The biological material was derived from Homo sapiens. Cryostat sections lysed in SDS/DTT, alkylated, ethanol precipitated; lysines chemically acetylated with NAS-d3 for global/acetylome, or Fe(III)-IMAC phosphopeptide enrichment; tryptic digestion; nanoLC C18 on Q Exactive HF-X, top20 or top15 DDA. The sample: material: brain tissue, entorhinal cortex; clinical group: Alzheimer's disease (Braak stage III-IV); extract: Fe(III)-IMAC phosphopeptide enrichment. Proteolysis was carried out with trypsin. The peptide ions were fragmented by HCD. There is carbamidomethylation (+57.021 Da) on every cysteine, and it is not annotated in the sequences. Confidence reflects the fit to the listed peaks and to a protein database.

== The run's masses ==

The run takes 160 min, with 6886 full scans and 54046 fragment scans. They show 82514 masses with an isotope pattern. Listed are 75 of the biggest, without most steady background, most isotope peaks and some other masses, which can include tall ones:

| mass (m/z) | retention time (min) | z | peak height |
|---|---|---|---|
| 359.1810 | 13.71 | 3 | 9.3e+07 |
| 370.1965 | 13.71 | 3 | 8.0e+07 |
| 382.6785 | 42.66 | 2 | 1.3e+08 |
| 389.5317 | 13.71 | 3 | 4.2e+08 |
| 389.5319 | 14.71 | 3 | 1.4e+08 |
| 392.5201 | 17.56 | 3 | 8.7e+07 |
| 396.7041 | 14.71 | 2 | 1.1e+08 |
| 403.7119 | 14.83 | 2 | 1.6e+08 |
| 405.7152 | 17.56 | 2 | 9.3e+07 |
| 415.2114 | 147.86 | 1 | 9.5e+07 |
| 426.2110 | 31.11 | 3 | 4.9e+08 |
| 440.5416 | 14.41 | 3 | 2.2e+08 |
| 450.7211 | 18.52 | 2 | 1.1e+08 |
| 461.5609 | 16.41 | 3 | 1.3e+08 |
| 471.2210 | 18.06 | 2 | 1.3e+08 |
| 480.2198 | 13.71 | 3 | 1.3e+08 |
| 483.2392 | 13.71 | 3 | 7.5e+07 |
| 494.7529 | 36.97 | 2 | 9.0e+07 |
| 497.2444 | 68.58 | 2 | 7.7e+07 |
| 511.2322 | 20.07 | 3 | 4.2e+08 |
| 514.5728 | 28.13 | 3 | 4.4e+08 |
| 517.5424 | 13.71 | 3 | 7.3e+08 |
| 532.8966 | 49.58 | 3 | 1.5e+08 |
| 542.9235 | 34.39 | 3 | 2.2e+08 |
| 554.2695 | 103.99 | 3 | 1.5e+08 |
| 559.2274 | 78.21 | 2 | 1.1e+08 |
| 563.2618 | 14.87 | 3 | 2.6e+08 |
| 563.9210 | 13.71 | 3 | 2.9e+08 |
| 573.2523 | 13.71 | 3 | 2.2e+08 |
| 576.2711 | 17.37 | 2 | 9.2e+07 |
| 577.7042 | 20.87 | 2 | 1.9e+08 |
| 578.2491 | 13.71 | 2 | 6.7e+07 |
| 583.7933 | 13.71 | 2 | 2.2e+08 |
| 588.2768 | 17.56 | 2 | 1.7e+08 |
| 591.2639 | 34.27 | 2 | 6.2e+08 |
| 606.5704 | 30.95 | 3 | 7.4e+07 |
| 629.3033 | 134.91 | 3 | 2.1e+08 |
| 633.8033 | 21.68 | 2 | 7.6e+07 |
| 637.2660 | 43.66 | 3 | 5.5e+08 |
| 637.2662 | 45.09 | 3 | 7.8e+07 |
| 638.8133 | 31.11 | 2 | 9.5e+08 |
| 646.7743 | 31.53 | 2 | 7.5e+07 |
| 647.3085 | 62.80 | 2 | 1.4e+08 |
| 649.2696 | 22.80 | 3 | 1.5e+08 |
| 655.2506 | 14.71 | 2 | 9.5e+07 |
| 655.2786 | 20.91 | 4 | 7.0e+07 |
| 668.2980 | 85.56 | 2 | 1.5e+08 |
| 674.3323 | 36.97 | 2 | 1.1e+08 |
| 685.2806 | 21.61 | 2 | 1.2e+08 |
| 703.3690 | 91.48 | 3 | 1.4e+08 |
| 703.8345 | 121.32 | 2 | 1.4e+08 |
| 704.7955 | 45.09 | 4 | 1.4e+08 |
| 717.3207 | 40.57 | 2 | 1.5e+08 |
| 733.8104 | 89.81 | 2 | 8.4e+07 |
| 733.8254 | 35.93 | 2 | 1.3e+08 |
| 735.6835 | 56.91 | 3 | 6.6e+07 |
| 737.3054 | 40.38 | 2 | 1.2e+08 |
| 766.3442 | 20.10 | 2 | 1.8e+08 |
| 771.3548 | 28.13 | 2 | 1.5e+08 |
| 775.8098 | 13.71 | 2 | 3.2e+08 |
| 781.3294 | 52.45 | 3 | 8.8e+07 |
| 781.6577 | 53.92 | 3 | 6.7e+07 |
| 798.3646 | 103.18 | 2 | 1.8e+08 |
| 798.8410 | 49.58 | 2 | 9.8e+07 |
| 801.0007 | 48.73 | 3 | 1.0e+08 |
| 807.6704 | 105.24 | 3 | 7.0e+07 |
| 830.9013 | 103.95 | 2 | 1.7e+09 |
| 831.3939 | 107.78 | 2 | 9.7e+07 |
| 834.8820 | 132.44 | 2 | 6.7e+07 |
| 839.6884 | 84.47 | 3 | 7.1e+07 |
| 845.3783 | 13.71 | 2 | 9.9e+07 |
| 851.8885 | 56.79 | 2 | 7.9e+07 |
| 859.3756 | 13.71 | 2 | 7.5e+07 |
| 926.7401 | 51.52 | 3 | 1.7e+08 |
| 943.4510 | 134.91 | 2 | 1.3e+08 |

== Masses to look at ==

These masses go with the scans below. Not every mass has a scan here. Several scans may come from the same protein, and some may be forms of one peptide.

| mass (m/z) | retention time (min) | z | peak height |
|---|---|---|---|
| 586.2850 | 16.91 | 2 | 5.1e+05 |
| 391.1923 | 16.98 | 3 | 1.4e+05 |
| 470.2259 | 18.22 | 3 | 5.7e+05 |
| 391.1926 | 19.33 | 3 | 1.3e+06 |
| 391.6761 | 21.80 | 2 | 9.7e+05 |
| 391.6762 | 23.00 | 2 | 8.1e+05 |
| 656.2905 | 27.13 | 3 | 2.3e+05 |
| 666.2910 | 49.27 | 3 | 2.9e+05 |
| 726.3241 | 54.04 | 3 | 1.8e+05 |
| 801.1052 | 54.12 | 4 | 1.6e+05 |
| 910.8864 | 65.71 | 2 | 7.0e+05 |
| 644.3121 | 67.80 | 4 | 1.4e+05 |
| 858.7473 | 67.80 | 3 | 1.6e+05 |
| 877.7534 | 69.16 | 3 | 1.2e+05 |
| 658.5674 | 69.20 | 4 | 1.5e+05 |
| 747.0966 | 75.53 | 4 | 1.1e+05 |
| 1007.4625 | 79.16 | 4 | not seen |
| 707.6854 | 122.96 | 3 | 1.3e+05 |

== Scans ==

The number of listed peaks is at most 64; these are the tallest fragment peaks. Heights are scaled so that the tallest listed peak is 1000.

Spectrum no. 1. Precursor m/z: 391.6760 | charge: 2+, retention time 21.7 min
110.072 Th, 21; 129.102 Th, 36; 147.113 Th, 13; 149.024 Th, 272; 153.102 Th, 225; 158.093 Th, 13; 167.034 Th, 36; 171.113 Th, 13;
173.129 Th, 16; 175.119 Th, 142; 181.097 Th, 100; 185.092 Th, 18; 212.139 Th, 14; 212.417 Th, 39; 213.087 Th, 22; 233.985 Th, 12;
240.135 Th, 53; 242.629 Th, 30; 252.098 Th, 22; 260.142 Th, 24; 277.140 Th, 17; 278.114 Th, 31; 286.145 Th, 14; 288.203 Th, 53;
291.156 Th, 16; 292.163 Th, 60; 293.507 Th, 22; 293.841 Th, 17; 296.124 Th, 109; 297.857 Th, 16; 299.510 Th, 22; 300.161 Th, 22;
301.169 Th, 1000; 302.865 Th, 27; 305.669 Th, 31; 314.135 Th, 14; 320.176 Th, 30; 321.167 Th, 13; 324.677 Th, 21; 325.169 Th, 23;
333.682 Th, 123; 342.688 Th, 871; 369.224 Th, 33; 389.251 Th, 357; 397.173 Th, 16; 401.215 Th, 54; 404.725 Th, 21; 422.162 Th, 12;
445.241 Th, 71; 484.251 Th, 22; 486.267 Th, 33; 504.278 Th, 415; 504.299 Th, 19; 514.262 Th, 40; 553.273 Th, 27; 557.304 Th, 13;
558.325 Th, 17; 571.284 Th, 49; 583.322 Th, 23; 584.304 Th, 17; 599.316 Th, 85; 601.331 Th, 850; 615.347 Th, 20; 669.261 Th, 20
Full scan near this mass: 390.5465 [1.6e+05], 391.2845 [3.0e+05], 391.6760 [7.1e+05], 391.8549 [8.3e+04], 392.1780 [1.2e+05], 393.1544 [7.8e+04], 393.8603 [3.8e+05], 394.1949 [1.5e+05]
Match: S[Phospho]GLGSGPK
Est. probability: 0.98
Source protein: Glutathione S-transferase 3, mitochondrial (MGST3, O14880)
Matched peaks:
342.688 → p-H3PO4^2
445.241 → y5
240.135 → b3-H3PO4
129.102 → y1-H2O
615.347 → y7
558.325 → y6
147.113 → y1

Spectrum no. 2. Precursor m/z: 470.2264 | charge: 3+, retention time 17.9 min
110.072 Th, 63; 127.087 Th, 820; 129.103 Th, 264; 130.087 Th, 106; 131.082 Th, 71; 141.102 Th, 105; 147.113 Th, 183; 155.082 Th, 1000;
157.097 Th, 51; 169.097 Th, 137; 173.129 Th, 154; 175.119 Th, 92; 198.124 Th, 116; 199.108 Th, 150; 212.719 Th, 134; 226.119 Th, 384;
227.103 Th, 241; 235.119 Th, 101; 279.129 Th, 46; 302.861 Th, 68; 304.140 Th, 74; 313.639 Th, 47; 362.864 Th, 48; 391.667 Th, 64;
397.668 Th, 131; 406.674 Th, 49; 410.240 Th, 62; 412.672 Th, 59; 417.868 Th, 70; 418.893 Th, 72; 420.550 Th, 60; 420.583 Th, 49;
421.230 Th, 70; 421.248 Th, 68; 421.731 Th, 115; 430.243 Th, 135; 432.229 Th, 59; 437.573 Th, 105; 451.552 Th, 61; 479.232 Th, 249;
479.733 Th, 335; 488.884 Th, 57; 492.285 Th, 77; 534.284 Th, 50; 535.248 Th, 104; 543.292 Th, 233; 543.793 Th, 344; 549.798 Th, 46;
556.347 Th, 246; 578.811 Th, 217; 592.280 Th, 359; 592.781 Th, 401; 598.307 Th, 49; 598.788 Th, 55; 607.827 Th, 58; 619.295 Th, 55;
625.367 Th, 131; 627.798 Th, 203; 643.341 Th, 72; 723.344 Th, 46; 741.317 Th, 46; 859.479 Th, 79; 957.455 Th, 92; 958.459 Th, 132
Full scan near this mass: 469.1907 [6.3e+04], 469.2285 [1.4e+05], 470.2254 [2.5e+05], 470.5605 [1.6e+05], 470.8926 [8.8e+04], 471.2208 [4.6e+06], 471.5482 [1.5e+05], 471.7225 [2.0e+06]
Match: GPAPEPHS[Phospho]PPSKK
Est. probability: 0.99
Source protein: Proline-rich transmembrane protein 2 (PRRT2, Q7Z6L0)
Matched peaks:
155.082 → b2
127.087 → a2
592.781 → y10^2 isotope
226.119 → b3
592.280 → y10^2
129.103 → y1-H2O
479.232 → y8^2
556.347 → y5
227.103 → int PE
543.292 → y10-H3PO4^2
578.811 → y11-H3PO4^2
627.798 → y11^2
147.113 → y1
199.108 → int PE-CO
169.097 → int PA
430.243 → y8-H3PO4^2
625.367 → y6-H3PO4
198.124 → a3
130.087 → y1-NH3
141.102 → int PA-CO
235.119 → int PH
957.455 → y8
859.479 → y8-H3PO4
110.072 → imm H
410.240 → int PPSK
723.344 → y6

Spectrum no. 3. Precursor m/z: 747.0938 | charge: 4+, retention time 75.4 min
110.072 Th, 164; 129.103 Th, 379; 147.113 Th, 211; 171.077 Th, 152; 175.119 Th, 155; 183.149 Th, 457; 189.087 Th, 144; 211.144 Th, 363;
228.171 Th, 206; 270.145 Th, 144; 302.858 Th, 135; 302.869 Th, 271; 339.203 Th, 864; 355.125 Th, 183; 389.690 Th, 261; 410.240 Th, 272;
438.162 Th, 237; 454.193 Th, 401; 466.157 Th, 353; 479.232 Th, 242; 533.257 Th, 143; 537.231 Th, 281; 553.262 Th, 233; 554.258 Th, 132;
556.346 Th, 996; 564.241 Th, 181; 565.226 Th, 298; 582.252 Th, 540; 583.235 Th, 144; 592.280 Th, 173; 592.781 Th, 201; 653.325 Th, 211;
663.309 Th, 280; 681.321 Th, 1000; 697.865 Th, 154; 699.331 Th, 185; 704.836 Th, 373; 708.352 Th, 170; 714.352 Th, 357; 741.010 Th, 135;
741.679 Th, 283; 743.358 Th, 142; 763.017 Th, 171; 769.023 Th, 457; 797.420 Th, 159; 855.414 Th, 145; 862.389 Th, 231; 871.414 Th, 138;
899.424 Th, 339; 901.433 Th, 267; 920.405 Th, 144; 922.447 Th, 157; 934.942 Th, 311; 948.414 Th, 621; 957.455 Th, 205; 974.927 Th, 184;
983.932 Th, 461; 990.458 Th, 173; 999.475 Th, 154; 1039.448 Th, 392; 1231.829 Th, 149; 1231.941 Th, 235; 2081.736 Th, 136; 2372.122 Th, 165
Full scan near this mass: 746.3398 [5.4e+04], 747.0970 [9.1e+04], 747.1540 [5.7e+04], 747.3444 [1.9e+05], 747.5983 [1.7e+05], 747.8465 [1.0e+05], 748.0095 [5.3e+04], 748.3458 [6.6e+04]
Relative to scan 2, the neutral mass is about 1576.69 Da heavier. Shared peaks include scan 2's y1, y5, y8, y8^2 and y10^2.
Match: [Gln->pyro-Glu]-QENGAVVPLQAGDGEEGPAPEPHS[Phospho]PPSKK
Est. probability: 0.90
Source protein: Proline-rich transmembrane protein 2 (PRRT2, Q7Z6L0)
Matched peaks:
681.321 → b7
556.346 → y5
339.203 → int PLQ
948.414 → y18^2
582.252 → b6
983.932 → y19^2
769.023 → y22^3
183.149 → int PL-CO
1039.448 → y20-NH3^2
129.103 → y1-H2O
704.836 → y13^2
211.144 → int PL
466.157 → b5-NH3
899.424 → y18-H3PO4^2
934.942 → y19-H3PO4^2
565.226 → b6-NH3
663.309 → b7-H2O
410.240 → int PLQA
479.232 → y8^2
862.389 → y16^2
653.325 → a7
147.113 → y1
957.455 → y8
592.781 → y10^2 isotope
974.927 → y19-H2O^2
355.125 → b3
564.241 → b6-H2O
592.280 → y10^2
110.072 → imm H
554.258 → a6

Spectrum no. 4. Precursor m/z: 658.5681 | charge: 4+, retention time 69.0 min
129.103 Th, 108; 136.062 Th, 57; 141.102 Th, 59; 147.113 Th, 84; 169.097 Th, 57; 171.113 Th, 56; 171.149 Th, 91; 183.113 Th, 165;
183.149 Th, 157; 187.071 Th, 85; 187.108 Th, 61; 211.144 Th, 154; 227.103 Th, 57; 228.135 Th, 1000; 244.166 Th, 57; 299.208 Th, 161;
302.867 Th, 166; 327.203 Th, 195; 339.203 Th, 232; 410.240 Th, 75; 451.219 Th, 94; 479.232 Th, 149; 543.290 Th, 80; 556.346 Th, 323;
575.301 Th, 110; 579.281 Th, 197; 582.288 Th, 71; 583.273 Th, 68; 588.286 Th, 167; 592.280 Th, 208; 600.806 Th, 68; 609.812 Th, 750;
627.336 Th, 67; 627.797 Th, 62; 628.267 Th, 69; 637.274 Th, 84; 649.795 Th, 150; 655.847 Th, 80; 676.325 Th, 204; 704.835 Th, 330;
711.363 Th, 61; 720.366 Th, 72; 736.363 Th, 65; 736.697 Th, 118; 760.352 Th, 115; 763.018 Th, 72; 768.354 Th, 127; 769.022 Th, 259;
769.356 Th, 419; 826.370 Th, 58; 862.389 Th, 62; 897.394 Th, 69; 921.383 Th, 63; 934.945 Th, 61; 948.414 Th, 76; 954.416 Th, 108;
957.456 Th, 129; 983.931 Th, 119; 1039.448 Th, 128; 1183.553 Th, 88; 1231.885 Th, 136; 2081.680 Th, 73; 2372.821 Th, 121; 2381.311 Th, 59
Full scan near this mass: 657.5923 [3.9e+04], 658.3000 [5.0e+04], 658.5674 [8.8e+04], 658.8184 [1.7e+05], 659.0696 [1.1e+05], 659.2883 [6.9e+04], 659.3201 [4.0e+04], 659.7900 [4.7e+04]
Compared with scan 2, this peptide measures about 1222.59 Da heavier. The peaks in common include that scan's y1, y5, y8, y8^2, y10^2 and y11^2.
Match: GAVVPLQAGDGEEGPAPEPHS[Phospho]PPSKK
Est. probability: 0.98
Source protein: Proline-rich transmembrane protein 2 (PRRT2, Q7Z6L0)
Matched peaks:
228.135 → b3
769.356 → y14^2
704.835 → y13^2
556.346 → y5
769.022 → y22^3
339.203 → int PLQ
592.280 → y10^2
676.325 → y12^2
327.203 → b4
299.208 → a4
183.149 → int PL-CO
211.144 → int PL
479.232 → y8^2
957.456 → y8
1039.448 → y20-NH3^2
983.931 → y19^2
760.352 → y14-H2O^2
129.103 → y1-H2O
451.219 → y12^3
1183.553 → y10
187.071 → int GE
147.113 → y1
543.290 → y10-H3PO4^2
655.847 → y13-H3PO4^2
948.414 → y18^2
410.240 → int PLQA
720.366 → y14-H3PO4^2
582.288 → int PLQAGD
583.273 → y10-H2O^2
627.336 → y12-H3PO4^2
627.797 → y11^2
862.389 → y16^2
934.945 → y19-H3PO4^2
141.102 → int PA-CO
169.097 → int PA
227.103 → int PE
171.113 → int AV

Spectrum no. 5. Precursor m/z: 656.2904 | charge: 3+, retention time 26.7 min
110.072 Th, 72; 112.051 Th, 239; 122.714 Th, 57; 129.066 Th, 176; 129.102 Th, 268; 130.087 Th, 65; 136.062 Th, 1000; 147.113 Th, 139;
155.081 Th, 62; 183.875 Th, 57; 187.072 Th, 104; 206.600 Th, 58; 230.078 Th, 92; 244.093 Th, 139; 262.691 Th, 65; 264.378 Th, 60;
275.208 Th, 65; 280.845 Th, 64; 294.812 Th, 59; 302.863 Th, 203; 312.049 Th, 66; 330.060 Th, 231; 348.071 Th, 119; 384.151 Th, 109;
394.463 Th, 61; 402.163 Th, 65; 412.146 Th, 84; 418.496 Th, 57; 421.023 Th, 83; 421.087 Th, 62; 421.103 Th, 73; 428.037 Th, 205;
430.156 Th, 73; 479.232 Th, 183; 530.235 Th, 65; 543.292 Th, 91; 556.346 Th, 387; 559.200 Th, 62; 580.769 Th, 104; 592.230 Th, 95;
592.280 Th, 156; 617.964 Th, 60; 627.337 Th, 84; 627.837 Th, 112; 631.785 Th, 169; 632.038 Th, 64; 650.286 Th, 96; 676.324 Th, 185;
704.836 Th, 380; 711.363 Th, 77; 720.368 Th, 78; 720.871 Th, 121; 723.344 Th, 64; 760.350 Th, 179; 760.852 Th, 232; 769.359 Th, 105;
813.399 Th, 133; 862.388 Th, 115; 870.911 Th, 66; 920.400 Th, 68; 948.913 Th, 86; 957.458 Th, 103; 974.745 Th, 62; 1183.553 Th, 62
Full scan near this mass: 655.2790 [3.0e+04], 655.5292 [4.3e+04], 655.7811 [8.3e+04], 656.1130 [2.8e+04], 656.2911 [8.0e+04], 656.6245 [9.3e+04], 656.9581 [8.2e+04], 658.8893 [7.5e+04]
Relative to scan 2, this peptide measures about 558.19 Da heavier. The peaks in common include that scan's y1, y5, y6, y8, y8^2 and y10^2.
Match: AGDGEEGPAPEPHS[Phospho]PPSKK
Est. probability: 0.99
Source protein: Proline-rich transmembrane protein 2 (PRRT2, Q7Z6L0)
Matched peaks:
556.346 → y5
704.836 → y13^2
129.102 → y1-H2O
760.852 → y14-H2O^2 isotope
676.324 → y12^2
479.232 → y8^2
760.350 → y14-H2O^2
129.066 → b2
592.280 → y10^2
147.113 → y1
244.093 → b3
813.399 → y16-H3PO4^2
720.871 → y14-H3PO4^2 isotope
862.388 → y16^2
627.837 → y12-H3PO4^2 isotope
769.359 → y14^2
187.072 → int GE
957.458 → y8
650.286 → p-H2O^3
230.078 → int GDG
543.292 → y10-H3PO4^2
412.146 → b5-H2O
627.337 → y12-H3PO4^2
720.368 → y14-H3PO4^2
430.156 → b5
110.072 → imm H
870.911 → y17-H3PO4^2
130.087 → y1-NH3
402.163 → a5
275.208 → y2
723.344 → y6
155.081 → int GP
1183.553 → y10
559.200 → b6

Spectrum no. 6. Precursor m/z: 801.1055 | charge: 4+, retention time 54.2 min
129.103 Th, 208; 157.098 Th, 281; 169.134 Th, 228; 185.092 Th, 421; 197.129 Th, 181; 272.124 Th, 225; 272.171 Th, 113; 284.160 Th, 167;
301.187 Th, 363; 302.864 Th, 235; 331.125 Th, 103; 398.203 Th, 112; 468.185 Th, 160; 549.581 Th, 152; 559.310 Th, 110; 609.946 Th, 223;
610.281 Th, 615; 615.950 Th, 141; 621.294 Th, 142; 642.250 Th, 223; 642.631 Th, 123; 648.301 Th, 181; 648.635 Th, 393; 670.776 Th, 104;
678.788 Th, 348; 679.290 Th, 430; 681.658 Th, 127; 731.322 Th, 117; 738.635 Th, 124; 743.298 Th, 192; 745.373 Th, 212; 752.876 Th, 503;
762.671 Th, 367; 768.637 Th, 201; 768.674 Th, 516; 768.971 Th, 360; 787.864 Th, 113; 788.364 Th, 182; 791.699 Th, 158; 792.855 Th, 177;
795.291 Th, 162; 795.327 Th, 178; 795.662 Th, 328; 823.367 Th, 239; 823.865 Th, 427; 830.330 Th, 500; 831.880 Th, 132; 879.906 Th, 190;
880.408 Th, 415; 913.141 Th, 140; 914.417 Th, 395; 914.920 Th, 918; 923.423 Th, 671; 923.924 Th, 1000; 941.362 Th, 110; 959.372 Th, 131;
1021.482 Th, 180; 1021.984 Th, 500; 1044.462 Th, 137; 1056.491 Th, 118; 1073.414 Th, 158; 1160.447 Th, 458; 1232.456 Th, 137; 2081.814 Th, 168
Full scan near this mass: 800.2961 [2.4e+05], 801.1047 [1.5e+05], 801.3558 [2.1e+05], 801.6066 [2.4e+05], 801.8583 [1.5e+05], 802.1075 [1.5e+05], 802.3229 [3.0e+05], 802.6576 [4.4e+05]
Match: SPSPSSPAAVNHHSSSDISPVSNESTSSS[Phospho]PGK
Est. probability: 0.80
Other contenders: anything else 0.20
Source protein: Peroxisomal membrane protein PEX14 (PEX14, O75381), if the peptide is right
Matched peaks:
923.924 → b19^2 isotope
923.423 → b19^2
830.330 → y8
1160.447 → y11
679.290 → y13^2 isotope
823.865 → b17^2 isotope
185.092 → b2
914.417 → b19-H2O^2
648.635 → b20^3 isotope
301.187 → y3
678.788 → y13^2
157.098 → a2
823.367 → b17^2
272.124 → b3
642.250 → y6
129.103 → y1-H2O
743.298 → y7
879.906 → b18^2
648.301 → b20^3
1021.482 → b21^2
284.160 → y3-NH3
468.185 → y4
1073.414 → y10
615.950 → b19^3
959.372 → y9
1056.491 → b22-NH3^2
398.203 → int PVSN
941.362 → y9-H2O
331.125 → int SNE

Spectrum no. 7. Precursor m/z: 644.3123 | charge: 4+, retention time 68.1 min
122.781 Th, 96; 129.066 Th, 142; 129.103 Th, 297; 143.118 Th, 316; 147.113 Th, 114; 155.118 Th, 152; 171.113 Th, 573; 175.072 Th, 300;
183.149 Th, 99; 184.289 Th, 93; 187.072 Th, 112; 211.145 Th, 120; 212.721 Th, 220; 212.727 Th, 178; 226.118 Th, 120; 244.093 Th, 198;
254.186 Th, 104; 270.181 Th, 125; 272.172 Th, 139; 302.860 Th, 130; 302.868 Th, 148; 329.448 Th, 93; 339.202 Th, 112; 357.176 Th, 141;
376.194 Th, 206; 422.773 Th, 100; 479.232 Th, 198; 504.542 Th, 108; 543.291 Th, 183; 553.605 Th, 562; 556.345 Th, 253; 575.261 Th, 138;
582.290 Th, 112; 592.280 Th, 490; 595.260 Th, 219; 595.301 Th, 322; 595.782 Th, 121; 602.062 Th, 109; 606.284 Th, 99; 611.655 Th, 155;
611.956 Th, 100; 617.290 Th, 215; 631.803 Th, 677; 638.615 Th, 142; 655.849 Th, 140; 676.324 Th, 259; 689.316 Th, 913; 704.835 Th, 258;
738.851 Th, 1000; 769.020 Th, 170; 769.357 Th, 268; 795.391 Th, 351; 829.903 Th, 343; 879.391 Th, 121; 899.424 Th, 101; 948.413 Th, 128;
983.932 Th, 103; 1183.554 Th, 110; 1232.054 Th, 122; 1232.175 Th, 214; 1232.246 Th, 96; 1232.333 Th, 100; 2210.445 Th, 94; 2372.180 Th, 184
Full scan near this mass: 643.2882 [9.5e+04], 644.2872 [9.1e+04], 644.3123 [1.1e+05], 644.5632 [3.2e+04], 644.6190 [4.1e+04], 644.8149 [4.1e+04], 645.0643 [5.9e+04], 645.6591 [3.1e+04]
Against scan 4, this peptide measures about 57.02 Da lighter. Recurring here: that scan's y10, y10^2, y12^2, y13^2, y14^2, y18^2, y19^2 and y22^3. Moved by the same mass: scan 4's b3 to 171.113 (b2 here), b4 to 270.181 (b3 here).
Match: AVVPLQAGDGEEGPAPEPHS[Phospho]PPSKK
Est. probability: 0.98
Source protein: Proline-rich transmembrane protein 2 (PRRT2, Q7Z6L0)
Matched peaks:
171.113 → b2
592.280 → y10^2
143.118 → a2
129.103 → y1-H2O
769.357 → y14^2
676.324 → y12^2
704.835 → y13^2
556.345 → y5
479.232 → y8^2
244.093 → int AGD
543.291 → y10-H3PO4^2
769.020 → y22^3
655.849 → y13-H3PO4^2
575.261 → y16^3
948.413 → y18^2
270.181 → b3
226.118 → int GPA
147.113 → y1
339.202 → int PLQ
582.290 → int PLQAGD
1183.554 → y10
983.932 → y19^2
899.424 → y18-H3PO4^2

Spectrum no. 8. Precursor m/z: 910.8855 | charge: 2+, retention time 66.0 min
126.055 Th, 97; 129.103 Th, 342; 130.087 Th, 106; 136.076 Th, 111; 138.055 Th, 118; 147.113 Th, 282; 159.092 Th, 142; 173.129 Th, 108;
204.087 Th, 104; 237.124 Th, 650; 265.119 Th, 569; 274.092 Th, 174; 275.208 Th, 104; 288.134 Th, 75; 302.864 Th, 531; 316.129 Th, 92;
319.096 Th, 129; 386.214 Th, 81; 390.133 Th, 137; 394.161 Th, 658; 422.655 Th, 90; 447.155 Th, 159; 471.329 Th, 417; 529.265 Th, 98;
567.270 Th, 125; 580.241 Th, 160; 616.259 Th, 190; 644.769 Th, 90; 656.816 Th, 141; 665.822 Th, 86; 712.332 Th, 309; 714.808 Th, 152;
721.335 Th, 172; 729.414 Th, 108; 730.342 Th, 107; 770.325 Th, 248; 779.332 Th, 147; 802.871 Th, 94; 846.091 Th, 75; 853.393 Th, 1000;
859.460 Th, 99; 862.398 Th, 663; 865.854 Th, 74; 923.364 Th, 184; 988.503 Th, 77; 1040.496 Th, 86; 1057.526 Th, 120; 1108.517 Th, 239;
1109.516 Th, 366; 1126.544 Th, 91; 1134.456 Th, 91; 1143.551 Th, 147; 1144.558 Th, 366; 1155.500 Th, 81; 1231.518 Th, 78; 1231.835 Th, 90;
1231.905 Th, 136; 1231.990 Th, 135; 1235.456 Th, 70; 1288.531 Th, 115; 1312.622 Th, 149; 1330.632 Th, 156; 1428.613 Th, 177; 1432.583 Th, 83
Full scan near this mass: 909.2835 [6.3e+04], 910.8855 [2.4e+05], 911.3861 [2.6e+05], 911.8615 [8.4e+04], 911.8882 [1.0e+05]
Match: TYEWSS[Phospho]EEEEPVKK
Est. probability: 0.55
Other contenders: TYEWS[Phospho]SEEEEPVKK 0.40
Source protein: Atlastin-1 (ATL1, Q8WXF7)
Matched peaks, assuming the first:
394.161 → b3
237.124 → a2
265.119 → b2
471.329 → y4
129.103 → y1-H2O
147.113 → y1
580.241 → b4
1143.551 → y10-H3PO4
159.092 → imm W
136.076 → imm Y
729.414 → y6
130.087 → y1-NH3
275.208 → y2

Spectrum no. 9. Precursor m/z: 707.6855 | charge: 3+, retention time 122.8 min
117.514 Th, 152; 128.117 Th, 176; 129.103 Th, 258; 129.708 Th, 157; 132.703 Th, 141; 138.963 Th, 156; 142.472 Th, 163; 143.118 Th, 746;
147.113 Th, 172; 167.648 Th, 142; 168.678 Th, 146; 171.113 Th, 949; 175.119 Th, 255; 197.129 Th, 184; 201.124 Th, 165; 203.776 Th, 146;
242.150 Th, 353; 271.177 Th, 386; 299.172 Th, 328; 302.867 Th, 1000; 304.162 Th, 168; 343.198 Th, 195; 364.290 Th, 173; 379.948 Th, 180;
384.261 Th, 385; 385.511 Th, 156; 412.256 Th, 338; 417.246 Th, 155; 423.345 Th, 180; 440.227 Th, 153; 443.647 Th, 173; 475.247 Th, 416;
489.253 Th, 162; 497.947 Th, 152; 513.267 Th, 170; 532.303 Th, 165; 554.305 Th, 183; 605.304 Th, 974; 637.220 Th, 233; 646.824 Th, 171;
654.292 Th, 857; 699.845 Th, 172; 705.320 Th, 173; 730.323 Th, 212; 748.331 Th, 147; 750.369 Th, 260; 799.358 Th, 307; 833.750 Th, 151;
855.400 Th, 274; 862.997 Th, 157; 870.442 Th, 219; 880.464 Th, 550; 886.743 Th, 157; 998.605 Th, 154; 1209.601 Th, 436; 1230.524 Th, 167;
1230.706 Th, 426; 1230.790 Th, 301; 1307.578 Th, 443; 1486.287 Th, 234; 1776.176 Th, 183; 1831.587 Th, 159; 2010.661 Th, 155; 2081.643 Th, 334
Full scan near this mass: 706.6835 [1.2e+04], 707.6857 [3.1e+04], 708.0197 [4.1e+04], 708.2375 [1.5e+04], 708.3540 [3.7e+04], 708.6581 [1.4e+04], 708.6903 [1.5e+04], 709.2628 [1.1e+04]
Match: GLLGALTSTPYS[Phospho]PTQHLER
Est. probability: 0.99
Source protein: CYFIP-related Rac1 interactor B (CYRIB, Q9NUQ9)
Matched peaks:
605.304 → y10-H3PO4^2
171.113 → b2
654.292 → y10^2
143.118 → a2
880.464 → y7
1307.578 → y10
1209.601 → y10-H3PO4
475.247 → y8-H3PO4^2
384.261 → a5
242.150 → int LGA
412.256 → b5
855.400 → y14^2
175.119 → y1
870.442 → y16-H3PO4^2
343.198 → int GALT
554.305 → y4
304.162 → y2
417.246 → y3
748.331 → y12^2

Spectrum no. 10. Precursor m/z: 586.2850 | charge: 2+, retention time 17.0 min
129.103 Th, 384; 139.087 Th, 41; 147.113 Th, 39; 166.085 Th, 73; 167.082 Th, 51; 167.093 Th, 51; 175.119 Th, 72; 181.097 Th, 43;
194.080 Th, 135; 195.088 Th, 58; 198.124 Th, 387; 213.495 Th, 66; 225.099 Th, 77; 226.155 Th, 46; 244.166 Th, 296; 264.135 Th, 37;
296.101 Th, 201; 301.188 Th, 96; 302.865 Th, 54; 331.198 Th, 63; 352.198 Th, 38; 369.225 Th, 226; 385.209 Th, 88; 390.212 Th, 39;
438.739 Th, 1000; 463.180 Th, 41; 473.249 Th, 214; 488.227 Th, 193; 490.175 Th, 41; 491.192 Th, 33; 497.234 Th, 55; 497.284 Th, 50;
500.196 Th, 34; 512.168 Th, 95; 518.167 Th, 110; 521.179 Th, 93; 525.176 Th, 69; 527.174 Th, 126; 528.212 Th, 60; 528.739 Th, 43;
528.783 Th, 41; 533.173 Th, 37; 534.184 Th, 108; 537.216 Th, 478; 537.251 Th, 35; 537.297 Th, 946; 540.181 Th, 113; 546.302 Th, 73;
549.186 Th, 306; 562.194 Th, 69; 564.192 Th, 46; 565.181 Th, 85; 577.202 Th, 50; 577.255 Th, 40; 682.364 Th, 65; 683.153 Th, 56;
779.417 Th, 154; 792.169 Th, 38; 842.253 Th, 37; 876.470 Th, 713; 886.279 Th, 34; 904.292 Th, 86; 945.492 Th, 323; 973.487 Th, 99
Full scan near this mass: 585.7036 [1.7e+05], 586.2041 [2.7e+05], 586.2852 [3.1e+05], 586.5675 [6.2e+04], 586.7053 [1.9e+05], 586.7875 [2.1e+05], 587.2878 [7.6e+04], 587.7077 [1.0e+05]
Match: KS[Phospho]PPANGAPPR
Est. probability: 0.99
Source protein: Proline-rich transmembrane protein 2 (PRRT2, Q7Z6L0)
Matched peaks:
438.739 → y9^2
537.297 → p-H3PO4^2
876.470 → y9
198.124 → b2-H3PO4
945.492 → y10-H3PO4
369.225 → y3
473.249 → y10-H3PO4^2
296.101 → b2
779.417 → y8
175.119 → y1
682.364 → y7
497.284 → y5
390.212 → y8^2
352.198 → y3-NH3

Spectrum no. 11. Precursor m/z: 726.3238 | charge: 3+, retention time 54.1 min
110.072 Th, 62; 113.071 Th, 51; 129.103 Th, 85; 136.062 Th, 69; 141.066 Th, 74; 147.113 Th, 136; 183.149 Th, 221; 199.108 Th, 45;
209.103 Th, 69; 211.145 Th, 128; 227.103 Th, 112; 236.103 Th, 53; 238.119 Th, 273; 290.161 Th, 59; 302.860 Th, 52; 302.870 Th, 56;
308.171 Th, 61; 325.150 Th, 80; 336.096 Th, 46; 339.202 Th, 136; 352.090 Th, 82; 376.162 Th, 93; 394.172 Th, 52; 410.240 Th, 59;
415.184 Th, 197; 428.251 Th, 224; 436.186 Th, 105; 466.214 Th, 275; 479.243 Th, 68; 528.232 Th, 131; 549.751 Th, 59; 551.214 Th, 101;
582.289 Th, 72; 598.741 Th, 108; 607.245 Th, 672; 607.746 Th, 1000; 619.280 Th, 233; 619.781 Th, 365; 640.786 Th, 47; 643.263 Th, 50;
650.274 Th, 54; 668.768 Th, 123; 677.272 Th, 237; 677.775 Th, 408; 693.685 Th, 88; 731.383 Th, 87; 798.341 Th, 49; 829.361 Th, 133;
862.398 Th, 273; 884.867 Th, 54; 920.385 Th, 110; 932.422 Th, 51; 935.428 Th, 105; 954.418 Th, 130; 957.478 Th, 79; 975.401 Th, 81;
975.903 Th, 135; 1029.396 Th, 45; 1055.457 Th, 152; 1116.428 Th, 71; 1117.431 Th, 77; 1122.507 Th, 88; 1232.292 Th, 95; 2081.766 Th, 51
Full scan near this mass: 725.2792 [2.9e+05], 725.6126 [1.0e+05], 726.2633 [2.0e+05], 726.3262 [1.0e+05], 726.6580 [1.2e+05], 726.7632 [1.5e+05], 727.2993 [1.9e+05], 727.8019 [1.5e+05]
Match: PLQAGDGEEGPAPEPHS[Phospho]PPSK
Est. probability: 0.99
Source protein: Proline-rich transmembrane protein 2 (PRRT2, Q7Z6L0)
Matched peaks:
428.251 → y4
183.149 → a2
415.184 → y7^2
1055.457 → y9
147.113 → y1
339.202 → b3
975.903 → y19-NH3^2 isotope
829.361 → y7
528.232 → y9^2
954.418 → b10
211.145 → b2
1122.507 → b12
731.383 → y7-H3PO4
129.103 → y1-H2O
975.401 → y19-NH3^2
957.478 → y9-H3PO4
582.289 → b6
479.243 → y9-H3PO4^2
110.072 → imm H
410.240 → b4
798.341 → y15^2
640.786 → y12^2

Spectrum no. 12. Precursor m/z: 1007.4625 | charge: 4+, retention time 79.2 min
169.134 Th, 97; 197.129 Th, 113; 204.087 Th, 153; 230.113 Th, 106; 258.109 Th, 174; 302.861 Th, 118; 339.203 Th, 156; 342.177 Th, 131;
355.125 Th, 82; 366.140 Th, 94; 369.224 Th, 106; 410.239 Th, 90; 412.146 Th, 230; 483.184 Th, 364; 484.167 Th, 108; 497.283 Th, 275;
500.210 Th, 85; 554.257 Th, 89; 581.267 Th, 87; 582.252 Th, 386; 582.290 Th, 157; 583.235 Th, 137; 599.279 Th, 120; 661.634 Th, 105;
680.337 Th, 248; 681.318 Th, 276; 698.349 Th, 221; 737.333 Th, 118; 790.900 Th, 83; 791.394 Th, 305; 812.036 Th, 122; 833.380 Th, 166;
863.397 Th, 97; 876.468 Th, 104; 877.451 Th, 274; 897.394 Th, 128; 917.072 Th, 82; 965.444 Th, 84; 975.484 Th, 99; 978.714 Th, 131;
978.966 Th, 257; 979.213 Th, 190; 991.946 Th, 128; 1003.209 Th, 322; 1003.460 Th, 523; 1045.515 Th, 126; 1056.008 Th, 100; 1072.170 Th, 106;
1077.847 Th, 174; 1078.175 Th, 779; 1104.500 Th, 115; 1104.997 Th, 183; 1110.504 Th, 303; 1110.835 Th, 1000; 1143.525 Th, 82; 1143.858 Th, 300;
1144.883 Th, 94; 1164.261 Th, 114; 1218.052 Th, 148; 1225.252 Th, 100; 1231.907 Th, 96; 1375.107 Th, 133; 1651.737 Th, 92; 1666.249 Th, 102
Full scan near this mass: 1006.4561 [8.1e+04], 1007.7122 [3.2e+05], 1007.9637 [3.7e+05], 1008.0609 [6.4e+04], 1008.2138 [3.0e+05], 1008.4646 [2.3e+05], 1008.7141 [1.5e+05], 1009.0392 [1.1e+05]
Against scan 10, this peptide measures about 2855.27 Da heavier. Shared peaks include scan 10's y3, y5 and y9.
Match: QENGAVVPLQAGDGEEGPAPEPHS[Phospho]PPSKKS[Phospho]PPANGAPPR
Est. probability: 0.75
Other contenders: QENGAVVPLQAGDGEEGPAPEPHS[Phospho]PPS[Phospho]KKSPPANGAPPR 0.10
Source protein: Proline-rich transmembrane protein 2 (PRRT2, Q7Z6L0)
Matched peaks, assuming the first:
1110.835 → y32^3 isotope
1003.460 → p-NH3^4 isotope
582.252 → b6-NH3
483.184 → b5-NH3
1003.209 → p-NH3^4
1110.504 → y32^3
1143.858 → y33^3 isotope
681.318 → b7-NH3
497.283 → y5
680.337 → b7-H2O
412.146 → b4-NH3
698.349 → b7
1104.997 → y20^2 isotope
258.109 → b2
582.290 → int PLQAGD
339.203 → int PLQ
342.177 → int NGAV
599.279 → b6
1104.500 → y20^2
230.113 → a2
369.224 → y3
876.468 → y9
410.239 → int PLQA
581.267 → b6-H2O
500.210 → b5
790.900 → y15^2
355.125 → b3-NH3
1143.525 → y33^3

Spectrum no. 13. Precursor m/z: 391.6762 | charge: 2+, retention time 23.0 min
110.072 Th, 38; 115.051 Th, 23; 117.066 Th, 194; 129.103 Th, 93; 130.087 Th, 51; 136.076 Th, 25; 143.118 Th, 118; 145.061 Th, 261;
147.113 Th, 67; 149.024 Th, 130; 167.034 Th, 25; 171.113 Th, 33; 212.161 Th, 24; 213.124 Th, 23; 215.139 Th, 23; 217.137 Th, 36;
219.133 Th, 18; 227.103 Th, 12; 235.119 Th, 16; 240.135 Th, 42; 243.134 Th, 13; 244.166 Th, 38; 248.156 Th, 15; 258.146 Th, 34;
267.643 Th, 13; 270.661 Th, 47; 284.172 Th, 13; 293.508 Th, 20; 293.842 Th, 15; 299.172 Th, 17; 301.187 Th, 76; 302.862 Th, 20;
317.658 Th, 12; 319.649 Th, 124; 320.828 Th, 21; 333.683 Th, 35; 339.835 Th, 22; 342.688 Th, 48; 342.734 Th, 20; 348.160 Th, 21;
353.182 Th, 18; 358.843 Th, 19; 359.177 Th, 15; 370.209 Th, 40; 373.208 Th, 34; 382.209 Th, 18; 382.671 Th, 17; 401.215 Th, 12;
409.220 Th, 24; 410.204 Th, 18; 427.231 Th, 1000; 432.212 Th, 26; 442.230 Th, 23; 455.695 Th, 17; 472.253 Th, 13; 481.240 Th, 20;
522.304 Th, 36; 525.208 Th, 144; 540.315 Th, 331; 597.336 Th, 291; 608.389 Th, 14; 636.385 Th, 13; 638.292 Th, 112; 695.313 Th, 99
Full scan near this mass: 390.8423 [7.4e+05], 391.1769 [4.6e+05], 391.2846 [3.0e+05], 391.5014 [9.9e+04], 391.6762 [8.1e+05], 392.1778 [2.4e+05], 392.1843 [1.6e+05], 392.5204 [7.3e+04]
Match: SGLGS[Phospho]GPK
Est. probability: 0.99
Source protein: Glutathione S-transferase 3, mitochondrial (MGST3, O14880)
Matched peaks:
427.231 → y5-H3PO4
540.315 → y6-H3PO4
597.336 → y7-H3PO4
145.061 → b2
117.066 → a2
525.208 → y5
319.649 → y6^2
143.118 → int GL-CO
638.292 → y6
695.313 → y7
129.103 → y1-H2O
301.187 → y3
147.113 → y1
130.087 → y1-NH3
342.688 → p-H3PO4^2
270.661 → y6-H3PO4^2
240.135 → b3-H2O
370.209 → y4-H3PO4
244.166 → y2
258.146 → b3
171.113 → int GL
348.160 → y7^2
382.671 → p-H2O^2
299.172 → y7-H3PO4^2

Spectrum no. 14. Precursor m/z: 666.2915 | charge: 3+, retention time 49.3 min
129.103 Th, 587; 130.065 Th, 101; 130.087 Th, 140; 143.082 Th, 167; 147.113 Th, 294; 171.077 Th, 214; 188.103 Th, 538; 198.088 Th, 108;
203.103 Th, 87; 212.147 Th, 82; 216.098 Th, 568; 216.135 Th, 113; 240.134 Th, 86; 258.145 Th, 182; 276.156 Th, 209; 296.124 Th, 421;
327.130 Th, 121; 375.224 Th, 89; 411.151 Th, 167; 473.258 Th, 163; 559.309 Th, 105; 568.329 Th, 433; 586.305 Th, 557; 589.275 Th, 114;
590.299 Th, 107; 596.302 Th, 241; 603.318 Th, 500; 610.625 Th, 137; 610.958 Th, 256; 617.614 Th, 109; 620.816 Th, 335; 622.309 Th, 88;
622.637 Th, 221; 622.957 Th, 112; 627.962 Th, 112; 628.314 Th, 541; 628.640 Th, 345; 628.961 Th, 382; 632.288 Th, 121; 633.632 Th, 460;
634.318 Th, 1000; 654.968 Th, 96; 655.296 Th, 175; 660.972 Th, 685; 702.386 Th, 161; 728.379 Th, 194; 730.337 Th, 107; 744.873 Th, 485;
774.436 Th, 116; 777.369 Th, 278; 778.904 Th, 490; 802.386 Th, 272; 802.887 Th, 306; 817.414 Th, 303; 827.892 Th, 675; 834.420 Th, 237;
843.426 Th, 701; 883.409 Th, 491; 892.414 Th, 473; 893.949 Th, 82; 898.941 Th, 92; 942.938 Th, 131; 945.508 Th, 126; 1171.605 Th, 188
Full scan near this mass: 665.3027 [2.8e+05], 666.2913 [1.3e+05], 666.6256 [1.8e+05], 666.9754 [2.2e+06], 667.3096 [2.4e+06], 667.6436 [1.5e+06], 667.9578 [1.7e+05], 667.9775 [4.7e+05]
Match: S[Phospho]PEDPCQETVSKPEVSK
Est. probability: 0.90
Source protein: Proline-rich transmembrane protein 2 (PRRT2, Q7Z6L0)
Matched peaks:
129.103 → y1-H2O
744.873 → y13^2
633.632 → p-H3PO4^3
296.124 → b3-H3PO4
802.887 → y14^2 isotope
147.113 → y1
802.386 → y14^2
610.958 → y16^3 isotope
411.151 → b4-H3PO4
130.087 → y1-NH3
610.625 → y16^3
774.436 → y7
216.135 → y2-H2O
559.309 → y5

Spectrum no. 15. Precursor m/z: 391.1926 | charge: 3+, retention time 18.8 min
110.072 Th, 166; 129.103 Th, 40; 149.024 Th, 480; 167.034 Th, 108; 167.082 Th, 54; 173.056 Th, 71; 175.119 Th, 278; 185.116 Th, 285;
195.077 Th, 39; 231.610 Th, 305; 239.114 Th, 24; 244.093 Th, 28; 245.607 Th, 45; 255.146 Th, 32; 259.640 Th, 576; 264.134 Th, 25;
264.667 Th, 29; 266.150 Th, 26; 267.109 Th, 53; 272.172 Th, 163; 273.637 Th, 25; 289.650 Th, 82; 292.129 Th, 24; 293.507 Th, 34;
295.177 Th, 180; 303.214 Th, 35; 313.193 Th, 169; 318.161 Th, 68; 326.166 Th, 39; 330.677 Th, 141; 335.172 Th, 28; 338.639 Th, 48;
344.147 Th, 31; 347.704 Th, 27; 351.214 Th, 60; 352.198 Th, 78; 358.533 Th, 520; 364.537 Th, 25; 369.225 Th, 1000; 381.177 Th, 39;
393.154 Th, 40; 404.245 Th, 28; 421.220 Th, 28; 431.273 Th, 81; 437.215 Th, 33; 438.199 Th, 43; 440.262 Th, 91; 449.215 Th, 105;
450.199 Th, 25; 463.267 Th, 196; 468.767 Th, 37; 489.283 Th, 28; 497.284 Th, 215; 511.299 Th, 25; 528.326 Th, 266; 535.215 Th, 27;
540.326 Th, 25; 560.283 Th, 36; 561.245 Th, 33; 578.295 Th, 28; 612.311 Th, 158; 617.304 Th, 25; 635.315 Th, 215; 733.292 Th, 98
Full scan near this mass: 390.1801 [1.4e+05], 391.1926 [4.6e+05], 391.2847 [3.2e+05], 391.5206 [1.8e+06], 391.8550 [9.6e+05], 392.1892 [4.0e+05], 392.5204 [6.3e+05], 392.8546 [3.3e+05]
The same neutral mass as scan 10, at another charge, but 2 min later. The peaks in common include scan 10's y1, y3 and y5.
Match: KS[Phospho]PPANGAPPR
Est. probability: 0.99
Source protein: Proline-rich transmembrane protein 2 (PRRT2, Q7Z6L0)
Matched peaks:
369.225 → y3
358.533 → p-H3PO4^3
185.116 → y3^2
175.119 → y1
497.284 → y5
463.267 → b5-H3PO4
295.177 → b3-H3PO4
272.172 → y2
440.262 → y4
352.198 → y3-NH3
351.214 → y3-H2O
245.607 → b4^2
393.154 → b3
437.215 → int PPANG
561.245 → b5
255.146 → y2-NH3
266.150 → int PPA

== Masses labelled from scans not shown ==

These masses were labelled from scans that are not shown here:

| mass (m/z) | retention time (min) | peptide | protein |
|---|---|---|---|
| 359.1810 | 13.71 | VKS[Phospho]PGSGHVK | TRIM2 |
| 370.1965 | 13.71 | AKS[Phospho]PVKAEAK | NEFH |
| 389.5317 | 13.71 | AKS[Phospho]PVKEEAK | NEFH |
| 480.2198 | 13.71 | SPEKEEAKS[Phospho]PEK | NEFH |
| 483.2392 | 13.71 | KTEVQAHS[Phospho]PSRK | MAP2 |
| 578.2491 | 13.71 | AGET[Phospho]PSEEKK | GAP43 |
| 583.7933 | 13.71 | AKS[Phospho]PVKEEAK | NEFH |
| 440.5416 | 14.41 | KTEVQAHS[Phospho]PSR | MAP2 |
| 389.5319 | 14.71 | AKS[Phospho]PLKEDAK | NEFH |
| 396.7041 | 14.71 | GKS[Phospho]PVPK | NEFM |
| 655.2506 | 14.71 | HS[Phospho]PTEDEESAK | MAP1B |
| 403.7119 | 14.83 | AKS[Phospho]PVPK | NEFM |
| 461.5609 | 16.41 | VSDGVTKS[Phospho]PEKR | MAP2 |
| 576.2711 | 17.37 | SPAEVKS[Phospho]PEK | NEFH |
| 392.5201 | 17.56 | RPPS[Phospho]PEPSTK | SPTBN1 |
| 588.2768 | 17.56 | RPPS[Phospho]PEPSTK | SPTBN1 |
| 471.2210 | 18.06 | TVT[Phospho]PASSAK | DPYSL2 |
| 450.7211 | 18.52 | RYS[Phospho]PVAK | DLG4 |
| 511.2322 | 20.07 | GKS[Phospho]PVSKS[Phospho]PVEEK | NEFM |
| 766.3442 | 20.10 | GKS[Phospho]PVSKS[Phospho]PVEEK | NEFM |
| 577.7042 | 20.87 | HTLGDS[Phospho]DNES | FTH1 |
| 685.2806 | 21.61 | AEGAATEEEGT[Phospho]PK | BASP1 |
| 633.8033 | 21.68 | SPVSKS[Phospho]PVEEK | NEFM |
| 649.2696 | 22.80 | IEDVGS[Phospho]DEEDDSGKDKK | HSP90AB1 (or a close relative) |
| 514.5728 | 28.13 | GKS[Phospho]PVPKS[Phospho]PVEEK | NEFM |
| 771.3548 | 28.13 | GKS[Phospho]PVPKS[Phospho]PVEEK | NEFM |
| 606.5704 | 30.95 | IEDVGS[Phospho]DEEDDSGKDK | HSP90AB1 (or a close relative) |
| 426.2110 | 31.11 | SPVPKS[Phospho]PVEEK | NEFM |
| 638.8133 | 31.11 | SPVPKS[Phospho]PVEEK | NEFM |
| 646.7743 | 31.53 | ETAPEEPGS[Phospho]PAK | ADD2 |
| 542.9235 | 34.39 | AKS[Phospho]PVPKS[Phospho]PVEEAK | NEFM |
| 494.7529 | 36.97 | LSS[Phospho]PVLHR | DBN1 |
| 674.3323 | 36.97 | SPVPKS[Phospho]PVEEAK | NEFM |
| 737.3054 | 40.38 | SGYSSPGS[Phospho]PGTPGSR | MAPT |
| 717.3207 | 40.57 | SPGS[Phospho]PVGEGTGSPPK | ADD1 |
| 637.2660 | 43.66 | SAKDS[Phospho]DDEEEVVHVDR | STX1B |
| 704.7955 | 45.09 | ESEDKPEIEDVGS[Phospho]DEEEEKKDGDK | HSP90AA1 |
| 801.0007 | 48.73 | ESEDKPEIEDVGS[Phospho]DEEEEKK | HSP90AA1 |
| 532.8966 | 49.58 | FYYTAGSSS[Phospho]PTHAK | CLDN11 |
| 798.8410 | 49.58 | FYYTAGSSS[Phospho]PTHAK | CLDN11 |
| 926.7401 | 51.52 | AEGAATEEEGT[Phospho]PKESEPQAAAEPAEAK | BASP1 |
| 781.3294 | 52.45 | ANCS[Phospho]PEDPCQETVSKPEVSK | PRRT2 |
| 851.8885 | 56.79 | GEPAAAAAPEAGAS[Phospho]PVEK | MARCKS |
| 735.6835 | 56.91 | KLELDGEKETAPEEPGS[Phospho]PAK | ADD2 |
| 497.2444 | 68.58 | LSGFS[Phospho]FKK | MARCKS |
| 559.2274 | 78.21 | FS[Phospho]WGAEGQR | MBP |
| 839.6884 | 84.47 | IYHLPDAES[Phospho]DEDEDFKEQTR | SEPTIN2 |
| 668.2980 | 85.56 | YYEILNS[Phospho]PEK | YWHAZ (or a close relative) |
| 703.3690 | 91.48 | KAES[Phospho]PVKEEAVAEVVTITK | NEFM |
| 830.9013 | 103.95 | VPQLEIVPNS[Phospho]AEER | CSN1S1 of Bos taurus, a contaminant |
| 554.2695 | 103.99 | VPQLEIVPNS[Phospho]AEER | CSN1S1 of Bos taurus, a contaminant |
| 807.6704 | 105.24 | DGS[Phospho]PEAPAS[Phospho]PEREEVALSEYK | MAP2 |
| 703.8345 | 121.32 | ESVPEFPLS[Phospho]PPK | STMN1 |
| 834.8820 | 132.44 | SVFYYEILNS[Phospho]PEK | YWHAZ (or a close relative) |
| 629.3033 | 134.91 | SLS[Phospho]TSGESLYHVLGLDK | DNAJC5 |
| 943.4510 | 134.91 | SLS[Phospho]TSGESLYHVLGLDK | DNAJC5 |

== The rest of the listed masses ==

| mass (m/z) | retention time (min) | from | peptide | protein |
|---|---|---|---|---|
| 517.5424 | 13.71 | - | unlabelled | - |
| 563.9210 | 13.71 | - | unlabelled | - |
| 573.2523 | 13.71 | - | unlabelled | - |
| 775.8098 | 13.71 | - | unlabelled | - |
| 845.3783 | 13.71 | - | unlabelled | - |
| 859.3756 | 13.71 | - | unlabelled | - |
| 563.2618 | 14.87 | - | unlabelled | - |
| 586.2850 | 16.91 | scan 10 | KS[Phospho]PPANGAPPR | PRRT2 |
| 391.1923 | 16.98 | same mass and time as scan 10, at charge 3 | KS[Phospho]PPANGAPPR | PRRT2 |
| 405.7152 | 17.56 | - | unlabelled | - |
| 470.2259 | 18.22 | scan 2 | GPAPEPHS[Phospho]PPSKK | PRRT2 |
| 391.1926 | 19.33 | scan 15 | KS[Phospho]PPANGAPPR | PRRT2 |
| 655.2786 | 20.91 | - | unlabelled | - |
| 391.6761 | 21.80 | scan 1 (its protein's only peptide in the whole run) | S[Phospho]GLGSGPK | MGST3 (rests on one peptide) |
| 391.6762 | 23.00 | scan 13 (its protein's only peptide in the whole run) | SGLGS[Phospho]GPK | MGST3 (rests on one peptide) |
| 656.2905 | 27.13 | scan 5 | AGDGEEGPAPEPHS[Phospho]PPSKK | PRRT2 |
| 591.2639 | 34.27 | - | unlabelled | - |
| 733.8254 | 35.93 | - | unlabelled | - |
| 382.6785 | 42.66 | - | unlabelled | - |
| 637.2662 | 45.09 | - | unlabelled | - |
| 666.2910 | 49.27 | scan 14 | S[Phospho]PEDPCQETVSKPEVSK | PRRT2 |
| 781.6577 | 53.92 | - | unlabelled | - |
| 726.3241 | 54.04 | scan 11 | PLQAGDGEEGPAPEPHS[Phospho]PPSK | PRRT2 |
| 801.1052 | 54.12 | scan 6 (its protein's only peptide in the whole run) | SPSPSSPAAVNHHSSSDISPVSNESTSSS[Phospho]PGK (uncertain) | PEX14, if the peptide is right (rests on one peptide) |
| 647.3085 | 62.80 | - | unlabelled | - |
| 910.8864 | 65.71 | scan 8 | TYEWSS[Phospho]EEEEPVKK (site uncertain) | ATL1 |
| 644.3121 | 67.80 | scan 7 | AVVPLQAGDGEEGPAPEPHS[Phospho]PPSKK | PRRT2 |
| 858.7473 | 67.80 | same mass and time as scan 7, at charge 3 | AVVPLQAGDGEEGPAPEPHS[Phospho]PPSKK | PRRT2 |
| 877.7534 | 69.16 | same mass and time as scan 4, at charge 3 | GAVVPLQAGDGEEGPAPEPHS[Phospho]PPSKK | PRRT2 |
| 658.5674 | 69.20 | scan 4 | GAVVPLQAGDGEEGPAPEPHS[Phospho]PPSKK | PRRT2 |
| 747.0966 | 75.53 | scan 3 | [Gln->pyro-Glu]-QENGAVVPLQAGDGEEGPAPEPHS[Phospho]PPSKK | PRRT2 |
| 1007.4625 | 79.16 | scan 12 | QENGAVVPLQAGDGEEGPAPEPHS[Phospho]PPSKKS[Phospho]PPANGAPPR (site uncertain) | PRRT2 |
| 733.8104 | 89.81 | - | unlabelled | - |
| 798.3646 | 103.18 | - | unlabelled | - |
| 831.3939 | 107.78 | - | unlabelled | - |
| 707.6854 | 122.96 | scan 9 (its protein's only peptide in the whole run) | GLLGALTSTPYS[Phospho]PTQHLER | CYRIB (rests on one peptide) |
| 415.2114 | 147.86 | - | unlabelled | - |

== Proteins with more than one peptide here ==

- Scans 2, 3, 4, 5, 7, 10, 11, 12, 14 and 15: 9 peptides of Proline-rich transmembrane protein 2 (PRRT2, Q7Z6L0). These scans cover residues 100-116 and 179-217 of its 340 residues.